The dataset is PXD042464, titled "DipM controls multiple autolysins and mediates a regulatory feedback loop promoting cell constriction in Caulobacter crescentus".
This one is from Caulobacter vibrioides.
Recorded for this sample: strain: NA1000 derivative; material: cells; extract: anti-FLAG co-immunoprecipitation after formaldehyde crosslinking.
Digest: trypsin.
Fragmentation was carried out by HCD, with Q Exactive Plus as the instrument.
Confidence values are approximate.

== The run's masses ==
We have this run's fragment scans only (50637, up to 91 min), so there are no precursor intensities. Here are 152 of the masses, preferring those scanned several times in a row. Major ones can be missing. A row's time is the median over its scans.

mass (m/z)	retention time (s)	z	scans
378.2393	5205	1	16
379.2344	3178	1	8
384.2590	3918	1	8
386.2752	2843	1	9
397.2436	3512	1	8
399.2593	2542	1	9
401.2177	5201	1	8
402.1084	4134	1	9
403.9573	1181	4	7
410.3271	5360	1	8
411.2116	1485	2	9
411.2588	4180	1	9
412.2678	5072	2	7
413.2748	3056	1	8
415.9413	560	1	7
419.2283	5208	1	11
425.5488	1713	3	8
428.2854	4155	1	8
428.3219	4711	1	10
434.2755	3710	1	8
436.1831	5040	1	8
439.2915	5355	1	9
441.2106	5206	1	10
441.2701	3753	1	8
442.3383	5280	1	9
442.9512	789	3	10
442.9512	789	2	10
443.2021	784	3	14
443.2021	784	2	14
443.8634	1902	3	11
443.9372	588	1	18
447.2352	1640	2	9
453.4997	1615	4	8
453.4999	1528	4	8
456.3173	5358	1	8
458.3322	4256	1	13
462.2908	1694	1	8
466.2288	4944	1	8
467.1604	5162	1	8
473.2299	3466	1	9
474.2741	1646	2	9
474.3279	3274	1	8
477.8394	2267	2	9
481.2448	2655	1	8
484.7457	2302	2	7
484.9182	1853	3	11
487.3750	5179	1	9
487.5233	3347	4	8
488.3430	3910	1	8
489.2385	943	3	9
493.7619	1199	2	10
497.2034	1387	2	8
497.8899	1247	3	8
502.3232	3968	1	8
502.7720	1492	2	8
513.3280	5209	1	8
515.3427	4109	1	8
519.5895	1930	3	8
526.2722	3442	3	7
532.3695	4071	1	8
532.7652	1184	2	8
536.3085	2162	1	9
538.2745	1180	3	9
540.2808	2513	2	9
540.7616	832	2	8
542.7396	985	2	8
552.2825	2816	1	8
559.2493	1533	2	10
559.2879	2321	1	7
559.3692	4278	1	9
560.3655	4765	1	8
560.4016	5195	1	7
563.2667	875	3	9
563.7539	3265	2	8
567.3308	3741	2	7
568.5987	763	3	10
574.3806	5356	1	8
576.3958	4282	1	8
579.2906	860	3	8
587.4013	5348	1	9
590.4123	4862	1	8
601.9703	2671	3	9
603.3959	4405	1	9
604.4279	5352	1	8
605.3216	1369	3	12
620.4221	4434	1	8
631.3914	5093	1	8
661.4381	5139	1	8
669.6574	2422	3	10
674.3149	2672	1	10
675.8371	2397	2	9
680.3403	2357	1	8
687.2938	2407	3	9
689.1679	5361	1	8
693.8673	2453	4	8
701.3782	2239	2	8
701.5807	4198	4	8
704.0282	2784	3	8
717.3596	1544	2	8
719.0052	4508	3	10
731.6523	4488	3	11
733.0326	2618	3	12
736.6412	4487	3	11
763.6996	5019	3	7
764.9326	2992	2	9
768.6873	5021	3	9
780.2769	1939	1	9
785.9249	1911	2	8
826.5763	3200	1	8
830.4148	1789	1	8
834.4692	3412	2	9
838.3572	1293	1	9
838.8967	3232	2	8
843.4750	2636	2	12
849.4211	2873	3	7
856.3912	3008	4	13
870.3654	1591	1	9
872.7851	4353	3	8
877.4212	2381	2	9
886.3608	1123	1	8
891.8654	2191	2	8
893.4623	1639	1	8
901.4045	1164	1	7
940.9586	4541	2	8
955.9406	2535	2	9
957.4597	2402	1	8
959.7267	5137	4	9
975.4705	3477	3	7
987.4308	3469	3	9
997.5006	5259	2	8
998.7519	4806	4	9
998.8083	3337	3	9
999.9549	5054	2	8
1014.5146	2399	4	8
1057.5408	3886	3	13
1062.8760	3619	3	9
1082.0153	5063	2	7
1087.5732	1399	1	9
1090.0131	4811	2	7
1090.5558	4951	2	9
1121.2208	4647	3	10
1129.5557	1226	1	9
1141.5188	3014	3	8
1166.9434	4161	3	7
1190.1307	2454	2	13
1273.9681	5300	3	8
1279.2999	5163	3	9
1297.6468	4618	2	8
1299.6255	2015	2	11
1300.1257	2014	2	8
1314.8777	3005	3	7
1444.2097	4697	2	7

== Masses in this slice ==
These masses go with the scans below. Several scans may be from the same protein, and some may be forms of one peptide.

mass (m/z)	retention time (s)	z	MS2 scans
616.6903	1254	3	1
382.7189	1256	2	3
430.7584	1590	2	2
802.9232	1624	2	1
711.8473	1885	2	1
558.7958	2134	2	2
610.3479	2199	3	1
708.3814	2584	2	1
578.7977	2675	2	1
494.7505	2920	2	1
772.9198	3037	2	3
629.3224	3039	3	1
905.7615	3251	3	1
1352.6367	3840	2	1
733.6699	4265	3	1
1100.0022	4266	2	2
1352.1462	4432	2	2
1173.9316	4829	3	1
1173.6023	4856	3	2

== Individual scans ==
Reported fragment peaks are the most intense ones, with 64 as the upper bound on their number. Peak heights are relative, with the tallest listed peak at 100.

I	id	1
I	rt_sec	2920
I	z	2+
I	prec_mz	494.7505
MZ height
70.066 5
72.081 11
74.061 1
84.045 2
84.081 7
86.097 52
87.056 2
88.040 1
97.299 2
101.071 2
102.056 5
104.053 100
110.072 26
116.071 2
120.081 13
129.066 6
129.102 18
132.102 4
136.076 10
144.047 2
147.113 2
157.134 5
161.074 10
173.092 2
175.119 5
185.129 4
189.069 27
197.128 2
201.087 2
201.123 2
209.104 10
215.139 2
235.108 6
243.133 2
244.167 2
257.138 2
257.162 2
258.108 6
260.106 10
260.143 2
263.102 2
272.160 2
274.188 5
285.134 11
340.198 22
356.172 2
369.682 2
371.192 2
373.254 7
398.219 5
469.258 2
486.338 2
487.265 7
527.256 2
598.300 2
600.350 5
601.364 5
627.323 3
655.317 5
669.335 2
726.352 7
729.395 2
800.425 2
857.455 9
Fragment matches:
- 84.045: immonium E-H2O
- 86.097: immonium L/I
- 101.071: int(GA-CO)
- 102.056: immonium E
- 104.053: immonium M
- 110.072: immonium H
- 120.081: immonium F
- 129.066: int(GA)
- 132.102: y1
- 161.074: a2
- 173.092: int(AE-CO)
- 185.129: y2-H2O
- 189.069: b2
- 201.087: int(AE)
- 209.104: int(HA)
- 215.139: int(EI-CO)
- 243.133: int(EI)
- 257.138: int(FH-CO)
- 258.108: int(GAE)
- 260.106: b3
- 285.134: int(FH)
- 340.198: y3
- 356.172: int(FHA)
- 371.192: int(GAEI)
- 398.219: int(IFH)
- 469.258: y4-H2O
- 487.265: y4
- 600.350: y5
- 729.395: y6
- 800.425: y7
- 857.455: y8
Proposed peptide: MGAEIFHAL (high, 99%)
Protein: Enolase (eno, B8GW68)

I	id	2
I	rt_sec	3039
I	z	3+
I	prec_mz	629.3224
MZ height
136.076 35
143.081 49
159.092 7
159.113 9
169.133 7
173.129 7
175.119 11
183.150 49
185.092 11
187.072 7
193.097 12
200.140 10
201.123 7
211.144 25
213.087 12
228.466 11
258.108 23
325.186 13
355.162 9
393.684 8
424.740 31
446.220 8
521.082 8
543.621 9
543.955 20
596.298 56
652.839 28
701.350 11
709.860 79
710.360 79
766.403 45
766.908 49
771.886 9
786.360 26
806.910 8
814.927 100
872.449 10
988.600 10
Fragment matches:
- 143.081: b2
- 175.119: y1
- 183.150: int(PL-CO)
- 185.092: int(DP-CO)
- 187.072: int(AD)
- 211.144: int(PL)
- 213.087: int(DP)
- 258.108: b3
- 325.186: int(PLN)
- 355.162: b4
- 424.740: y7++
- 543.621: y14+++
- 596.298: y10++
- 652.839: y11++
- 701.350: y12-NH3++
- 709.860: y12++
- 710.360: y12++ iso1
- 766.403: y13++
- 766.908: y13++ iso1
- 814.927: y14++
- 872.449: y15++
Proposed peptide: AADPLNLNNDLAEFGRR (high, 99%)
Protein: Beta-lactamase family protein (CCNA_03743, A0A0H3CD04)

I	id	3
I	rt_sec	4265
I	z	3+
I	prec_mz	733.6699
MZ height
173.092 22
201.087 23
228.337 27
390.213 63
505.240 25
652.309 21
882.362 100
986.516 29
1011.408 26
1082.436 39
Fragment matches:
- 173.092: int(AE-CO)
- 201.087: int(AE)
- 390.213: y3
- 505.240: y4
- 652.309: y5
- 882.362: y7
- 986.516: b9
- 1011.408: y8
- 1082.436: y9
Proposed peptide: FPILTIEDGMAEDDFDGWK (fairly high, 90%)
Protein: Enolase (eno, B8GW68)

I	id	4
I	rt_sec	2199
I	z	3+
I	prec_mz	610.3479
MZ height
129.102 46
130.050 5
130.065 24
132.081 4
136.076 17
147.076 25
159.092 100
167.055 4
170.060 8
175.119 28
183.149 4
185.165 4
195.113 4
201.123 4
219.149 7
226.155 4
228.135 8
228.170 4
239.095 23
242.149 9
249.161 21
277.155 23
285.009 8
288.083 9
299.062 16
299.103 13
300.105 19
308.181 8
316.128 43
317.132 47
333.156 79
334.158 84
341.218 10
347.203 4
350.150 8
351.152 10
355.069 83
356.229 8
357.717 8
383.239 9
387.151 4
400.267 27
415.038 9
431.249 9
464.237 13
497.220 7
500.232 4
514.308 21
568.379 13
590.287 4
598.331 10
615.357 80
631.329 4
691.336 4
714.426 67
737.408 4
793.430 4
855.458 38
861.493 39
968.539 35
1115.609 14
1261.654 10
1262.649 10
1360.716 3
Fragment matches:
- 175.119: y1
- 226.155: b4-H2O++
- 228.170: b2
- 288.083: int(GDD)
- 308.181: y5++
- 341.218: int(VQL)
- 356.229: b3
- 357.717: y6++
- 383.239: y3-NH3
- 387.151: int(VGDD)
- 400.267: y3
- 431.249: y7++
- 514.308: y4
- 568.379: b5
- 598.331: y5-NH3
- 615.357: y5
- 631.329: y11++
- 714.426: y6
- 737.408: y13++
- 855.458: b8
- 861.493: y7
- 968.539: b9
- 1115.609: b10
- 1261.654: y11
- 1262.649: y11 iso1
- 1360.716: y12
Proposed peptide: KVQLVGDDLFVTNPKR (high, 99%)
Protein: Enolase (eno, B8GW68)

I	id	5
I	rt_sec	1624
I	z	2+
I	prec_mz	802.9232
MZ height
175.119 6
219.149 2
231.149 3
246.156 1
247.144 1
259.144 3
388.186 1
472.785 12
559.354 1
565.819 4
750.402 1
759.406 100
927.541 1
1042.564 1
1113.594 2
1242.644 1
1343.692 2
Fragment matches: no assignments
Proposed peptide: not identified

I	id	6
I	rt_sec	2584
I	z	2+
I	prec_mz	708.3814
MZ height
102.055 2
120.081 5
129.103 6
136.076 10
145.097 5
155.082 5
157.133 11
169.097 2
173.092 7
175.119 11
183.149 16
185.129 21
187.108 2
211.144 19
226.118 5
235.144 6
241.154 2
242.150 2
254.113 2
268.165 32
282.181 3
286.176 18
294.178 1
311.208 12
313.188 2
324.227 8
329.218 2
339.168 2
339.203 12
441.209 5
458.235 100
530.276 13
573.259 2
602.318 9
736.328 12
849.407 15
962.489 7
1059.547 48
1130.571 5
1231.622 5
Fragment matches:
- 102.055: immonium E
- 136.076: immonium Y
- 145.097: int(AT-CO)
- 155.082: int(PG)
- 157.133: a2
- 169.097: int(AP)
- 173.092: int(AT)
- 175.119: y1
- 183.149: int(PL-CO)
- 185.129: b2
- 211.144: int(PL)
- 268.165: b3-H2O
- 282.181: int(APL)
- 286.176: b3
- 324.227: int(PLL)
- 339.203: b4-H2O
- 441.209: y4-NH3
- 458.235: y4
- 530.276: y9++
- 573.259: y5
- 602.318: int(PLLYD)
- 736.328: y6
- 849.407: y7
- 962.489: y8
- 1059.547: y9
- 1130.571: y10
- 1231.622: y11
Proposed peptide: LATAPLLYDPGER (high, 99%)
Protein: Beta-lactamase family protein (CCNA_03743, A0A0H3CD04)

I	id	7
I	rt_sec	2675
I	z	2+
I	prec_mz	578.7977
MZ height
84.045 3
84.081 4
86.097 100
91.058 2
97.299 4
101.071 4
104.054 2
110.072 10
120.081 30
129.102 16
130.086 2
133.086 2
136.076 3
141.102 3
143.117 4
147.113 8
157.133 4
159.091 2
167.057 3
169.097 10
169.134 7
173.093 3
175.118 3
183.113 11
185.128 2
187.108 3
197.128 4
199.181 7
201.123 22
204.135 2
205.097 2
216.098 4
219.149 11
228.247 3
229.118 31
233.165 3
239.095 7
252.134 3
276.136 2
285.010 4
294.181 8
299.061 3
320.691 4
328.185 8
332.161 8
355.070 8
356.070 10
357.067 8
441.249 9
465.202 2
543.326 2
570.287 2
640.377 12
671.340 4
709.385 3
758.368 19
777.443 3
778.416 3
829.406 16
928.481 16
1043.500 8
Fragment matches:
- 84.045: immonium E-H2O
- 84.081: immonium K-NH3
- 86.097: immonium L/I
- 120.081: immonium F
- 129.102: y1-H2O
- 130.086: y1-NH3
- 147.113: y1
- 201.123: a2
- 229.118: b2
- 294.181: y2
- 328.185: b3
- 441.249: y3
- 570.287: y4
- 671.340: y5
- 758.368: y6
- 829.406: y7
- 928.481: y8
- 1043.500: y9
Proposed peptide: LDVASTEFFK (high, 99%)
Protein: Enolase (eno, B8GW68)

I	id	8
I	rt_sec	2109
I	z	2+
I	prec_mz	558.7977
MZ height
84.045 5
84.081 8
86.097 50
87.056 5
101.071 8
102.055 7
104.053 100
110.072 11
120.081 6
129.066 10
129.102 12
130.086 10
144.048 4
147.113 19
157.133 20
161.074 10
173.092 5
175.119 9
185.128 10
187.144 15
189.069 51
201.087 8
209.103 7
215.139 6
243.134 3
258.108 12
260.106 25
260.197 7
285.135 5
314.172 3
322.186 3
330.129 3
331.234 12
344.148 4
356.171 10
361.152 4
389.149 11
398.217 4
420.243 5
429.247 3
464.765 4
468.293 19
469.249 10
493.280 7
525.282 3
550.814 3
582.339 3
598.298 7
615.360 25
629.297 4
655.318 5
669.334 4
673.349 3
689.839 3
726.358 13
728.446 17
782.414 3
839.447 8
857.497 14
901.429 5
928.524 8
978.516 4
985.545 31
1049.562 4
Relative to scan 1, the neutral mass is about 128.09 Da heavier. The peaks in common include scan 1's b2 and b3. Moved by the same mass: scan 1's y1 to 260.197 (y2 here), y3 to 468.293 (y4 here), y4 to 615.360 (y5 here), y5 to 728.446 (y6 here), y7 to 928.524 (y8 here).
Fragment matches:
- 84.045: immonium E-H2O
- 84.081: immonium K-NH3
- 86.097: immonium L/I
- 101.071: int(GA-CO)
- 102.055: immonium E
- 104.053: immonium M
- 110.072: immonium H
- 120.081: immonium F
- 129.066: int(GA)
- 129.102: y1-H2O
- 130.086: y1-NH3
- 147.113: y1
- 157.133: int(AL-CO)
- 161.074: a2
- 173.092: int(AE-CO)
- 185.128: int(AL)
- 189.069: b2
- 201.087: int(AE)
- 209.103: int(HA)
- 215.139: int(EI-CO)
- 243.134: int(EI)
- 258.108: int(GAE)
- 260.106: b3
- 260.197: y2
- 285.135: int(FH)
- 314.172: int(AEI)
- 322.186: int(HAL)
- 331.234: y3
- 356.171: int(FHA)
- 361.152: a4
- 389.149: b4
- 398.217: int(IFH)
- 420.243: y7-H2O++
- 429.247: y7++
- 464.765: y8++
- 468.293: y4
- 493.280: y9++
- 615.360: y5
- 728.446: y6
- 928.524: y8
- 985.545: y9
Proposed peptide: MGAEIFHALK (high, 99%)
Protein: Enolase (eno, B8GW68)

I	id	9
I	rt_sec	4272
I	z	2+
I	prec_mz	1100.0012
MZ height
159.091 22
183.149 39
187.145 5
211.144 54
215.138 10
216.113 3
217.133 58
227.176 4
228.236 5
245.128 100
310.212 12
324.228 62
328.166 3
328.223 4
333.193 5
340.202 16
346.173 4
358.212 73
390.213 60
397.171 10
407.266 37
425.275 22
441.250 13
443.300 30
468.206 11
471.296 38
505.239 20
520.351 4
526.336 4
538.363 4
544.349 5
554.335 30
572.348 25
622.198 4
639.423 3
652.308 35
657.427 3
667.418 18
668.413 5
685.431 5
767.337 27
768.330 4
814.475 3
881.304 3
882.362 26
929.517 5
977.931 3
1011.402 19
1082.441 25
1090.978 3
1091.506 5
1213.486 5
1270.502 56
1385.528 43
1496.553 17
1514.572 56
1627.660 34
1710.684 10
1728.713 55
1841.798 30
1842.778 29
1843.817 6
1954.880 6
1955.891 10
The same neutral mass as scan 3, at another charge and at about the same time. The peaks in common include that scan's y3, y4, y5, y7, y8 and y9.
Fragment matches:
- 159.091: immonium W
- 183.149: int(PI-CO)
- 187.145: int(LT-CO)
- 211.144: int(PI)
- 215.138: int(LT)
- 217.133: a2
- 227.176: int(IL)
- 245.128: b2
- 310.212: int(ILT-H2O)
- 324.228: int(PIL)
- 328.223: int(ILT)
- 333.193: y2
- 340.202: b3-H2O
- 358.212: b3
- 390.213: y3
- 425.275: int(PILT)
- 443.300: a4
- 471.296: b4
- 505.239: y4
- 538.363: int(PILTI)
- 544.349: a5
- 554.335: b5-H2O
- 572.348: b5
- 652.308: y5
- 667.418: b6-H2O
- 685.431: b6
- 767.337: y6
- 814.475: b7
- 882.362: y7
- 977.931: y17++
- 1011.402: y8
- 1082.441: y9
- 1213.486: y10
- 1270.502: y11
- 1385.528: y12
- 1496.553: y13-H2O
- 1514.572: y13
- 1627.660: y14
- 1710.684: y15-H2O
- 1728.713: y15
- 1841.798: y16
- 1954.880: y17
- 1955.891: y17 iso1
Proposed peptide: FPILTIEDGMAEDDFDGWK (high, 99%)
Protein: Enolase (eno, B8GW68)

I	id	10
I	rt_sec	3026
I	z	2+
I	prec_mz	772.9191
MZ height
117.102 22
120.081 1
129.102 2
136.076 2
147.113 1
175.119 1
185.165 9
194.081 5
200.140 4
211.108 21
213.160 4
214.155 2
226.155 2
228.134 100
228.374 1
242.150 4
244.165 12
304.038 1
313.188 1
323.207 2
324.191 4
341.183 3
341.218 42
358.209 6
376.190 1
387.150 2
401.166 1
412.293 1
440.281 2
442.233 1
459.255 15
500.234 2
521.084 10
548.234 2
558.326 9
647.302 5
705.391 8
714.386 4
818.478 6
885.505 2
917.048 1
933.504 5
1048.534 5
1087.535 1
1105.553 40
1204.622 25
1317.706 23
Fragment matches:
- 120.081: immonium F
- 129.102: y1-H2O
- 147.113: y1
- 185.165: int(LV-CO)
- 200.140: a2
- 211.108: b2-NH3
- 213.160: int(LV)
- 214.155: int(QL-CO)
- 226.155: y2-H2O
- 228.134: b2
- 242.150: int(QL)
- 244.165: y2
- 323.207: b3-H2O
- 324.191: b3-NH3
- 341.183: y3-NH3
- 341.218: b3
- 358.209: y3
- 376.190: int(DLF)
- 387.150: int(VGDD)
- 401.166: int(GDDL)
- 442.233: y4-NH3
- 459.255: y4
- 558.326: y5
- 705.391: y6
- 714.386: y13-H2O++
- 818.478: y7
- 933.504: y8
- 1048.534: y9
- 1087.535: y10-H2O
- 1105.553: y10
- 1204.622: y11
- 1317.706: y12
Proposed peptide: VQLVGDDLFVTNPK (high, 99%)
Protein: Enolase (eno, B8GW68)

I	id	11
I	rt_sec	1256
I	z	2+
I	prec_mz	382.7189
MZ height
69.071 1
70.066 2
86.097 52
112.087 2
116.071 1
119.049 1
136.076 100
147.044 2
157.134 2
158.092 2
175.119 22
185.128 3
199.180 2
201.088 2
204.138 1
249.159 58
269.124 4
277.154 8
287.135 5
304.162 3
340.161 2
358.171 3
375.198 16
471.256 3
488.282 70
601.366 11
Fragment matches: no assignments
Proposed peptide: none found

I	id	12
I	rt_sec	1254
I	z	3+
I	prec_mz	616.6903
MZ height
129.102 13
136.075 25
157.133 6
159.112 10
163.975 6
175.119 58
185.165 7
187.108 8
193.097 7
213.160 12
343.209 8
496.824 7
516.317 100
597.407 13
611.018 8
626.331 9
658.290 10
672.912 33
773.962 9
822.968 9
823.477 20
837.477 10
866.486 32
Fragment matches:
- 159.112: a2
- 175.119: y1
- 185.165: int(LV-CO)
- 187.108: b2
- 213.160: int(LV)
- 496.824: y9++
- 516.317: y15+++
- 597.407: y5
- 611.018: parent-NH3+++
- 626.331: b13++
- 672.912: y13-NH3++
- 773.962: y15++
- 822.968: y16-NH3++
- 837.477: b17++
- 866.486: y17-NH3++
Proposed peptide: VSDGQGGVRPAARPILVR (fairly high, 90%)
Protein: Beta-lactamase family protein (CCNA_03743, A0A0H3CD04)

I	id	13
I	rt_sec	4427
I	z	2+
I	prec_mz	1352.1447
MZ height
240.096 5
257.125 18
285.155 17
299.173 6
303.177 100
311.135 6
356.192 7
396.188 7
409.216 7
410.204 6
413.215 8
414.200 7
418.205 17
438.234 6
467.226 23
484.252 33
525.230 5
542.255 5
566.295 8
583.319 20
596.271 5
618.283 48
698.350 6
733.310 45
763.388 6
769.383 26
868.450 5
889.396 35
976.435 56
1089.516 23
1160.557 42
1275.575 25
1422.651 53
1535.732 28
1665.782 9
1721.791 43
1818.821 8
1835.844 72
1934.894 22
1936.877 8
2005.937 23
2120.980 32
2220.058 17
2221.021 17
Fragment matches:
- 257.125: int(QQ)
- 285.155: b3
- 299.173: int(QAV)
- 303.177: y2
- 356.192: int(VQQ)
- 396.188: b4-NH3
- 413.215: b4
- 414.200: int(QAVD)
- 418.205: y3
- 467.226: b5-NH3
- 484.252: b5
- 566.295: b6-NH3
- 583.319: b6
- 618.283: y5
- 698.350: b7
- 733.310: y6
- 769.383: b8
- 868.450: b9
- 889.396: y8
- 976.435: y9
- 1089.516: y10
- 1160.557: y11
- 1275.575: y12
- 1422.651: y13
- 1535.732: y14
- 1721.791: y16
- 1818.821: y17-NH3
- 1835.844: y17
- 1934.894: y18
- 2005.937: y19
- 2120.980: y20
- 2220.058: y21
Proposed peptide: GVQQAVDAVNGEIFDALSGVDAEDQR (high, 99%)
Protein: Enolase (eno, B8GW68)

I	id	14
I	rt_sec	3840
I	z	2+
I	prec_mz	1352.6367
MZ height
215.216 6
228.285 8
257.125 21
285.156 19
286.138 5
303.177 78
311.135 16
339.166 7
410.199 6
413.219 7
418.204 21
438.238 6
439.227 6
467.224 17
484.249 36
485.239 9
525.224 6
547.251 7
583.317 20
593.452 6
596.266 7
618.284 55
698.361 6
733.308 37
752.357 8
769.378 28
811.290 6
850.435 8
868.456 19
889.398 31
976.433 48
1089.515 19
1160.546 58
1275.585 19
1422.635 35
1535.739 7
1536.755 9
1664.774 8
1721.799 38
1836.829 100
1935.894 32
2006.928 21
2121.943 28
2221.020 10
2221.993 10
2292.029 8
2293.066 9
Relative to scan 13, this peptide measures about 0.98 Da heavier. Recurring here: scan 13's y8, y9, y10, y11, y12, y13, y14 and y16. Shifted by that mass: that scan's y17 to 1836.829, y18 to 1935.894, y19 to 2006.928, y20 to 2121.943, y21 to 2221.020.
Fragment matches:
- 257.125: int(QQ)
- 285.156: b3
- 286.138: int(AVD)
- 303.177: y2
- 413.219: b4
- 418.204: y3
- 467.224: b5-NH3
- 484.249: b5
- 547.251: y4
- 583.317: b6
- 618.284: y5
- 698.361: b7
- 733.308: y6
- 752.357: b8-NH3
- 769.378: b8
- 850.435: b9-H2O
- 868.456: b9
- 889.398: y8
- 976.433: y9
- 1089.515: y10
- 1160.546: y11
- 1275.585: y12
- 1422.635: y13
- 1535.739: y14
- 1536.755: y14 iso1
- 1664.774: y15
- 1721.799: y16
- 1836.829: y17
- 1935.894: y18
- 2006.928: y19
- 2121.943: y20
- 2221.020: y21
- 2292.029: y22
Proposed peptide: GVQQAVDAVN[Deamidated]GEIFDALSGVDAEDQR (high, 99%)
Protein: Enolase (eno, B8GW68)

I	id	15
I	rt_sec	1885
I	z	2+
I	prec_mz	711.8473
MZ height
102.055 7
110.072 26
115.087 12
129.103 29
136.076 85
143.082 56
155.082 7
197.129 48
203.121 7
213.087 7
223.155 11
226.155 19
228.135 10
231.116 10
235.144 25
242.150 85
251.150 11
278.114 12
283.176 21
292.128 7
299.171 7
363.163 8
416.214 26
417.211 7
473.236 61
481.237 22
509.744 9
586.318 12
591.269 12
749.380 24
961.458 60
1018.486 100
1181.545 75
Fragment matches:
- 115.087: a2
- 136.076: immonium Y
- 143.082: b2
- 155.082: int(GP)
- 213.087: int(PD)
- 226.155: int(PK)
- 242.150: b3
- 283.176: int(GPK)
- 416.214: y4
- 417.211: int(VYGP)
- 473.236: y5
- 481.237: y9++
- 509.744: y10++
- 586.318: y6
- 591.269: y11++
- 749.380: y7
- 961.458: y9
- 1018.486: y10
- 1181.545: y11
Proposed peptide: AAVYGPDYLGPKGD (high, 99%)
Protein: Beta-lactamase family protein (CCNA_03743, A0A0H3CD04)

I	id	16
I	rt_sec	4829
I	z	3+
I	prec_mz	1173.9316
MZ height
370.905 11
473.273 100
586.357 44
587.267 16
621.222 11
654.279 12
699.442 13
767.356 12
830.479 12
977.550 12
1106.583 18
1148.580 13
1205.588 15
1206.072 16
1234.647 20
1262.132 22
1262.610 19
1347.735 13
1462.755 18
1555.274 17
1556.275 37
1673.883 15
Fragment matches:
- 473.273: y5
- 586.357: y6
- 587.267: int(PMMNI)
- 699.442: y7
- 830.479: y8
- 977.550: y9
- 1106.583: y10
- 1205.588: y23++
- 1234.647: y11
- 1262.132: y24++
- 1347.735: y12
- 1462.755: y13
- 1555.274: y29++
Proposed peptide: VLPTPMMNIIN[Deamidated]GGAHADNPIDIQEFMILPTGAK (very low, 35%); or VLPTPMMNIINGGAHADN[Deamidated]PIDIQEFMILPTGAK (very low, 30%)
The peaks do not settle the modification site.
Protein: Enolase (eno, B8GW68), if the peptide is right

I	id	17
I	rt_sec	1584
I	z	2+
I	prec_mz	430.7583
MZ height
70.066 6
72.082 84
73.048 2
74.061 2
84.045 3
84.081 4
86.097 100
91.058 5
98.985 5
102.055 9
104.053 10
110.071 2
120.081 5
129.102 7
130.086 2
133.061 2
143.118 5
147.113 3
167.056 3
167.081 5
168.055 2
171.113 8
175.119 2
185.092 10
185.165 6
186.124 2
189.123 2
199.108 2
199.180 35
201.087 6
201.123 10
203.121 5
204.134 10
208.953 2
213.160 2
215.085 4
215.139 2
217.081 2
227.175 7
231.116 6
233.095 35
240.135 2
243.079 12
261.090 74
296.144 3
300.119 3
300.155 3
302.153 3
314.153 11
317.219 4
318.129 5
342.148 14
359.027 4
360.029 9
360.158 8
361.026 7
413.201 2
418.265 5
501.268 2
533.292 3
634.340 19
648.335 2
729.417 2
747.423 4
Fragment matches:
- 74.061: immonium T
- 84.081: immonium K-NH3
- 86.097: immonium L/I
- 129.102: y1-H2O
- 130.086: y1-NH3
- 147.113: y1
- 186.124: y2-H2O
- 199.180: a2
- 201.123: y4-NH3++
- 204.134: y2
- 227.175: b2
- 300.119: int(TDT-H2O)
- 317.219: y3
- 318.129: int(TDT)
- 418.265: y4
- 533.292: y5
- 634.340: y6
- 729.417: y7-H2O
- 747.423: y7
Proposed peptide: LLTDTLGK (high, 99%)
Protein: Enolase (eno, B8GW68)

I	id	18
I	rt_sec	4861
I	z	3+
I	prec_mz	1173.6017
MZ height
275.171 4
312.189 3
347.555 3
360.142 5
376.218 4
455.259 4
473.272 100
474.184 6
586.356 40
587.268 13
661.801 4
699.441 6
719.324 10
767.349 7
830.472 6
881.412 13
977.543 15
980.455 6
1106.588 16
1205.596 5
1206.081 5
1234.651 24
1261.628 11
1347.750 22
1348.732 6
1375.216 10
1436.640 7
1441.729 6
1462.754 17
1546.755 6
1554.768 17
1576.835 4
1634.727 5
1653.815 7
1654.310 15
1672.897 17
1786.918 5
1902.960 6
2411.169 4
Fragment matches:
- 275.171: y3
- 312.189: int(LPT)
- 360.142: int(PMM)
- 376.218: y4
- 455.259: y5-H2O
- 473.272: y5
- 474.184: int(PMMN)
- 586.356: y6
- 587.268: int(PMMNI)
- 699.441: y7
- 830.472: y8
- 977.543: y9
- 1106.588: y10
- 1234.651: y11
- 1261.628: y24++
- 1347.750: y12
- 1375.216: y26++
- 1462.754: y13
- 1554.768: y29++
- 1653.815: y31++
- 1654.310: y31++ iso1
- 1672.897: y15
- 1786.918: y16
Proposed peptide: VLPTPMMNIINGGAHADNPIDIQEFMILPTGAK (high, 99%)
Protein: Enolase (eno, B8GW68)

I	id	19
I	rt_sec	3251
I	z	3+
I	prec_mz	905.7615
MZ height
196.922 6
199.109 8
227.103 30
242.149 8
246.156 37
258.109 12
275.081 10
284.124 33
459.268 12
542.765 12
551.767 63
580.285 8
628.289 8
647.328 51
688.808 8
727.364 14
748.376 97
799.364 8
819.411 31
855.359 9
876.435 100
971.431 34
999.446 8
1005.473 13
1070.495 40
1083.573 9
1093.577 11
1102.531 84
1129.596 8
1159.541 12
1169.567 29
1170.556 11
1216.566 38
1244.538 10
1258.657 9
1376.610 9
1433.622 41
Fragment matches:
- 199.109: int(PE-CO)
- 227.103: int(PE)
- 242.149: b3
- 246.156: y2
- 258.109: int(EGA)
- 275.081: int(GC[Carbamidomethyl]G)
- 284.124: int(GPE)
- 459.268: y4
- 542.765: y11-H2O++
- 551.767: y11++
- 580.285: y12++
- 628.289: b7
- 647.328: y6
- 688.808: y14++
- 727.364: b8
- 748.376: y7
- 819.411: y8
- 876.435: y9
- 971.431: b10
- 1005.473: y10
- 1070.495: b11
- 1102.531: y11
- 1159.541: y12
- 1169.567: b12
- 1216.566: y13
- 1376.610: y14
- 1433.622: y15
Proposed peptide: AGLEGAEVEDVVLGC[Carbamidomethyl]GGPEGATGMNVAR (high, 99%)
Protein: acetyl-CoA C-acyltransferase (CCNA_03575, A0A0H3CFB3)

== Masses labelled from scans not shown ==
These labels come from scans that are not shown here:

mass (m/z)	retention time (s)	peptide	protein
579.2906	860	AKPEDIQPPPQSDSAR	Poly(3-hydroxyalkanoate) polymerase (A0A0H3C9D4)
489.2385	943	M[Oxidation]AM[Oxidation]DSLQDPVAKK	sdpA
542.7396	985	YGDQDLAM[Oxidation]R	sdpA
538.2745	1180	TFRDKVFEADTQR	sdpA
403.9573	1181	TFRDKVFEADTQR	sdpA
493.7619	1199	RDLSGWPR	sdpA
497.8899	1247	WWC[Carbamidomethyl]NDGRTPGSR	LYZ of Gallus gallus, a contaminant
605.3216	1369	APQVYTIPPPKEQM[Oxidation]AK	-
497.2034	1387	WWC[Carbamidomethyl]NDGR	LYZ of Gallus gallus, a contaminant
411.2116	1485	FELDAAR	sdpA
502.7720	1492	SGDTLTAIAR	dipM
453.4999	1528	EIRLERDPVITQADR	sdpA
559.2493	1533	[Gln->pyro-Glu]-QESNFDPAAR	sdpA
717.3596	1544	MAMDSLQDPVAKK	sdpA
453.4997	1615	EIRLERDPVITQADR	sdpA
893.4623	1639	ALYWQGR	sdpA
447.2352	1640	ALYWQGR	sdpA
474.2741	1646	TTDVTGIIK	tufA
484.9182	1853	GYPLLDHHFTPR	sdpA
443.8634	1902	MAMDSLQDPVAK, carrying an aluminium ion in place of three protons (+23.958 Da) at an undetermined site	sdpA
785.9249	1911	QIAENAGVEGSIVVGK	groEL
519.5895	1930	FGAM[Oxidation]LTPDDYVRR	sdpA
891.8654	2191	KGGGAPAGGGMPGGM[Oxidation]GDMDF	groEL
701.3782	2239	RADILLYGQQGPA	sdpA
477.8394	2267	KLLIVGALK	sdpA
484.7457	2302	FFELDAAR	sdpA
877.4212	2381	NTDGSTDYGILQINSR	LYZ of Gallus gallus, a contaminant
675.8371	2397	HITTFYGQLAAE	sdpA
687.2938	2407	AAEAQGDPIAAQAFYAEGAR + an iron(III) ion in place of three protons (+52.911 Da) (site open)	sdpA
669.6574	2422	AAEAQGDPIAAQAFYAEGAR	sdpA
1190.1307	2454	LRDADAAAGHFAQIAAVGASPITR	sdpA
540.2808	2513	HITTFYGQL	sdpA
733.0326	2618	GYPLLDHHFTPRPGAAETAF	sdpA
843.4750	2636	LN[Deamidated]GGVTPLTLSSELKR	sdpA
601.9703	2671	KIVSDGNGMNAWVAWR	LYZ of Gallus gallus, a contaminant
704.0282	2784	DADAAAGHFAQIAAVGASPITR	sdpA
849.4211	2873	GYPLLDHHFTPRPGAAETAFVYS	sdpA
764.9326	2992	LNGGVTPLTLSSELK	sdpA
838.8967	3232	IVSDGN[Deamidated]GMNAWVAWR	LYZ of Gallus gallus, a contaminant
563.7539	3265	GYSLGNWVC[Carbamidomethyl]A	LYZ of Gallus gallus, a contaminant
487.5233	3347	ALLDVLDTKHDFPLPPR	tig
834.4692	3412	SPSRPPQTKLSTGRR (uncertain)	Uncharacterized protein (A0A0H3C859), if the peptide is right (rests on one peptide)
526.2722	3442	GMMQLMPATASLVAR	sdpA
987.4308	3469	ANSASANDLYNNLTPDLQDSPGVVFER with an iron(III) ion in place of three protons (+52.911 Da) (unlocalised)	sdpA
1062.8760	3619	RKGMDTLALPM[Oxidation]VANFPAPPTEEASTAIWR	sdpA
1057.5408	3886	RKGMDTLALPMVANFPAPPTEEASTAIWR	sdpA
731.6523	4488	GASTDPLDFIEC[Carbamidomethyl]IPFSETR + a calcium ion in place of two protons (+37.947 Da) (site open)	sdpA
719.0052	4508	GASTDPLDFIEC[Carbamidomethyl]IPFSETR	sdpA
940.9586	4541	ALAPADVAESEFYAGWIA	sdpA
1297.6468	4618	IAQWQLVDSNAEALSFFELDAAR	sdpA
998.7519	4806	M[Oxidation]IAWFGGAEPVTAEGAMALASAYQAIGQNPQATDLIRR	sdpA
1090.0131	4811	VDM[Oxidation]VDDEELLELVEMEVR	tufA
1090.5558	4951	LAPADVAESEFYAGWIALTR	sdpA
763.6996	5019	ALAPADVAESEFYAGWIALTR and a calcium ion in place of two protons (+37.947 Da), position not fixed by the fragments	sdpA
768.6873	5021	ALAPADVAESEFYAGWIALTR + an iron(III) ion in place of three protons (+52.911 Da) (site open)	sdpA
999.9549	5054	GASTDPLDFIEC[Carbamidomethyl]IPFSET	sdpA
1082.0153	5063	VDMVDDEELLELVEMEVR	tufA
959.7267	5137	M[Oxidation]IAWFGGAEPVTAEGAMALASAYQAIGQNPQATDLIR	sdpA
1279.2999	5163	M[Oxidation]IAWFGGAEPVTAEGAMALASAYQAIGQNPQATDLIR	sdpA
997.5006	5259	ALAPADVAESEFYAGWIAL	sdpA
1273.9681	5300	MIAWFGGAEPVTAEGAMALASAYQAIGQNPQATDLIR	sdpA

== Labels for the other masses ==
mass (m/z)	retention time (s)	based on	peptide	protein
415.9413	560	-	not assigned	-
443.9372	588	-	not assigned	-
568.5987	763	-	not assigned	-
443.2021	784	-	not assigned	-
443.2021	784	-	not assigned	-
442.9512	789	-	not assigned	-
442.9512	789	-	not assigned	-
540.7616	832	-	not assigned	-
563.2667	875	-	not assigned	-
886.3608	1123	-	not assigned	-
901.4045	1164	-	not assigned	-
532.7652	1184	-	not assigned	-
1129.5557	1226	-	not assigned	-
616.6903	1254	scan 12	VSDGQGGVRPAARPILVR	Beta-lactamase family protein (A0A0H3CD04)
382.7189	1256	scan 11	not assigned	-
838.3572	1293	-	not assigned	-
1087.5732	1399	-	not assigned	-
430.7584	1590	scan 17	LLTDTLGK	eno
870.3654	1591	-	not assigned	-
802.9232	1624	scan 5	not assigned	-
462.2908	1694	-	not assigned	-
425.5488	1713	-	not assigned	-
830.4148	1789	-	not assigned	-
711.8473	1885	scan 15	AAVYGPDYLGPKGD	Beta-lactamase family protein (A0A0H3CD04)
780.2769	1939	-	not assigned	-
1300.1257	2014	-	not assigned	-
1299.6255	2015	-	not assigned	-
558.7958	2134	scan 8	MGAEIFHALK	eno
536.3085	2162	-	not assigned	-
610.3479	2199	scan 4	KVQLVGDDLFVTNPKR	eno
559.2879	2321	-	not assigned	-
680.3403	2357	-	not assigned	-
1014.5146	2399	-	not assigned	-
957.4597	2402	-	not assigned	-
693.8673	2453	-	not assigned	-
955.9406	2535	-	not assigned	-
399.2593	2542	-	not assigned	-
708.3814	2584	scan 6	LATAPLLYDPGER	Beta-lactamase family protein (A0A0H3CD04)
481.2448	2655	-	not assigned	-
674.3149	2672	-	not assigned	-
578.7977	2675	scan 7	LDVASTEFFK	eno
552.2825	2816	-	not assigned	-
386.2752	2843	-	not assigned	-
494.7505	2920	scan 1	MGAEIFHAL	eno
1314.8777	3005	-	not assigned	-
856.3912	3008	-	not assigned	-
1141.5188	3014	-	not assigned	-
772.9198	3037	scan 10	VQLVGDDLFVTNPK	eno
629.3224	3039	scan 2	AADPLNLNNDLAEFGRR	Beta-lactamase family protein (A0A0H3CD04)
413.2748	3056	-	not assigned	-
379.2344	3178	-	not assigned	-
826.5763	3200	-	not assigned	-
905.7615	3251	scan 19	AGLEGAEVEDVVLGC[Carbamidomethyl]GGPEGATGMNVAR	acetyl-CoA C-acyltransferase (A0A0H3CFB3)
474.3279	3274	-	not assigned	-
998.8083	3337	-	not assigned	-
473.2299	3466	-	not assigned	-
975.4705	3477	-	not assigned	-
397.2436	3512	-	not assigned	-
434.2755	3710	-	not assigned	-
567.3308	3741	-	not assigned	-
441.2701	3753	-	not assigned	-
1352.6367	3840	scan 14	GVQQAVDAVN[Deamidated]GEIFDALSGVDAEDQR	eno
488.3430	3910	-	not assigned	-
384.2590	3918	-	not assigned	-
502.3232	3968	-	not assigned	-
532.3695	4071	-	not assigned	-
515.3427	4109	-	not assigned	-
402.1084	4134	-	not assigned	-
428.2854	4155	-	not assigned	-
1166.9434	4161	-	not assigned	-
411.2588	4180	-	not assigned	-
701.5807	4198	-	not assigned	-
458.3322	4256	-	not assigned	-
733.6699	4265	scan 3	FPILTIEDGMAEDDFDGWK	eno
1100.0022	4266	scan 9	FPILTIEDGMAEDDFDGWK	eno
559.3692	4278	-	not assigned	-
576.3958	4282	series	probably a PEG-type polymer or detergent, one of a series 44.026 Da apart in neutral mass	-
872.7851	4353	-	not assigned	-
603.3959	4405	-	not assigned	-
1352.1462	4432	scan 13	GVQQAVDAVNGEIFDALSGVDAEDQR	eno
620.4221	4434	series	probably a PEG-type polymer or detergent, one of a series 44.026 Da apart in neutral mass	-
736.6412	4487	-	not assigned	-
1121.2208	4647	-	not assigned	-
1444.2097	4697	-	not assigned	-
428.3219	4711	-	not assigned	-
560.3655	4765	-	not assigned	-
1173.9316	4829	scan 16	VLPTPMMNIIN[Deamidated]GGAHADNPIDIQEFMILPTGAK (only a guess)	eno, if the peptide is right
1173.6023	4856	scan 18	VLPTPMMNIINGGAHADNPIDIQEFMILPTGAK	eno
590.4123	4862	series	probably a PEG-type polymer or detergent, one of a series 44.026 Da apart in neutral mass	-
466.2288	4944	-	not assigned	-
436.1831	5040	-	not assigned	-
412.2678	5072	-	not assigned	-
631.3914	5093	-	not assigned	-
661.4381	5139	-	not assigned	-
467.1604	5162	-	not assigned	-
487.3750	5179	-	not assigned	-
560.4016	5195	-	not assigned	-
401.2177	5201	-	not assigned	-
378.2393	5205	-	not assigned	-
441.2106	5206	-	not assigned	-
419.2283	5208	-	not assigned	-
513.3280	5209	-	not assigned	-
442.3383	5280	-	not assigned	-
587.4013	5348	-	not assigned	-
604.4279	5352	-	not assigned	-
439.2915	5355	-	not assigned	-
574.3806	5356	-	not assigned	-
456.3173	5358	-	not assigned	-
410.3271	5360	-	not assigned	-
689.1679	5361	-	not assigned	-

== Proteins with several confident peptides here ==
- Scans 1, 3, 4, 7, 8, 9, 10, 13, 14, 17 and 18: 9 peptides of Enolase (eno, B8GW68). These scans cover residues 63-88, 141-173, 181-190, 241-250 and 279-321 of its 426 residues. Scan 16 may belong here too.
- Scans 2, 6, 12 and 15: 4 peptides of Beta-lactamase family protein (CCNA_03743, A0A0H3CD04). These scans cover residues 187-204, 228-257 and 466-479 of its 479 residues.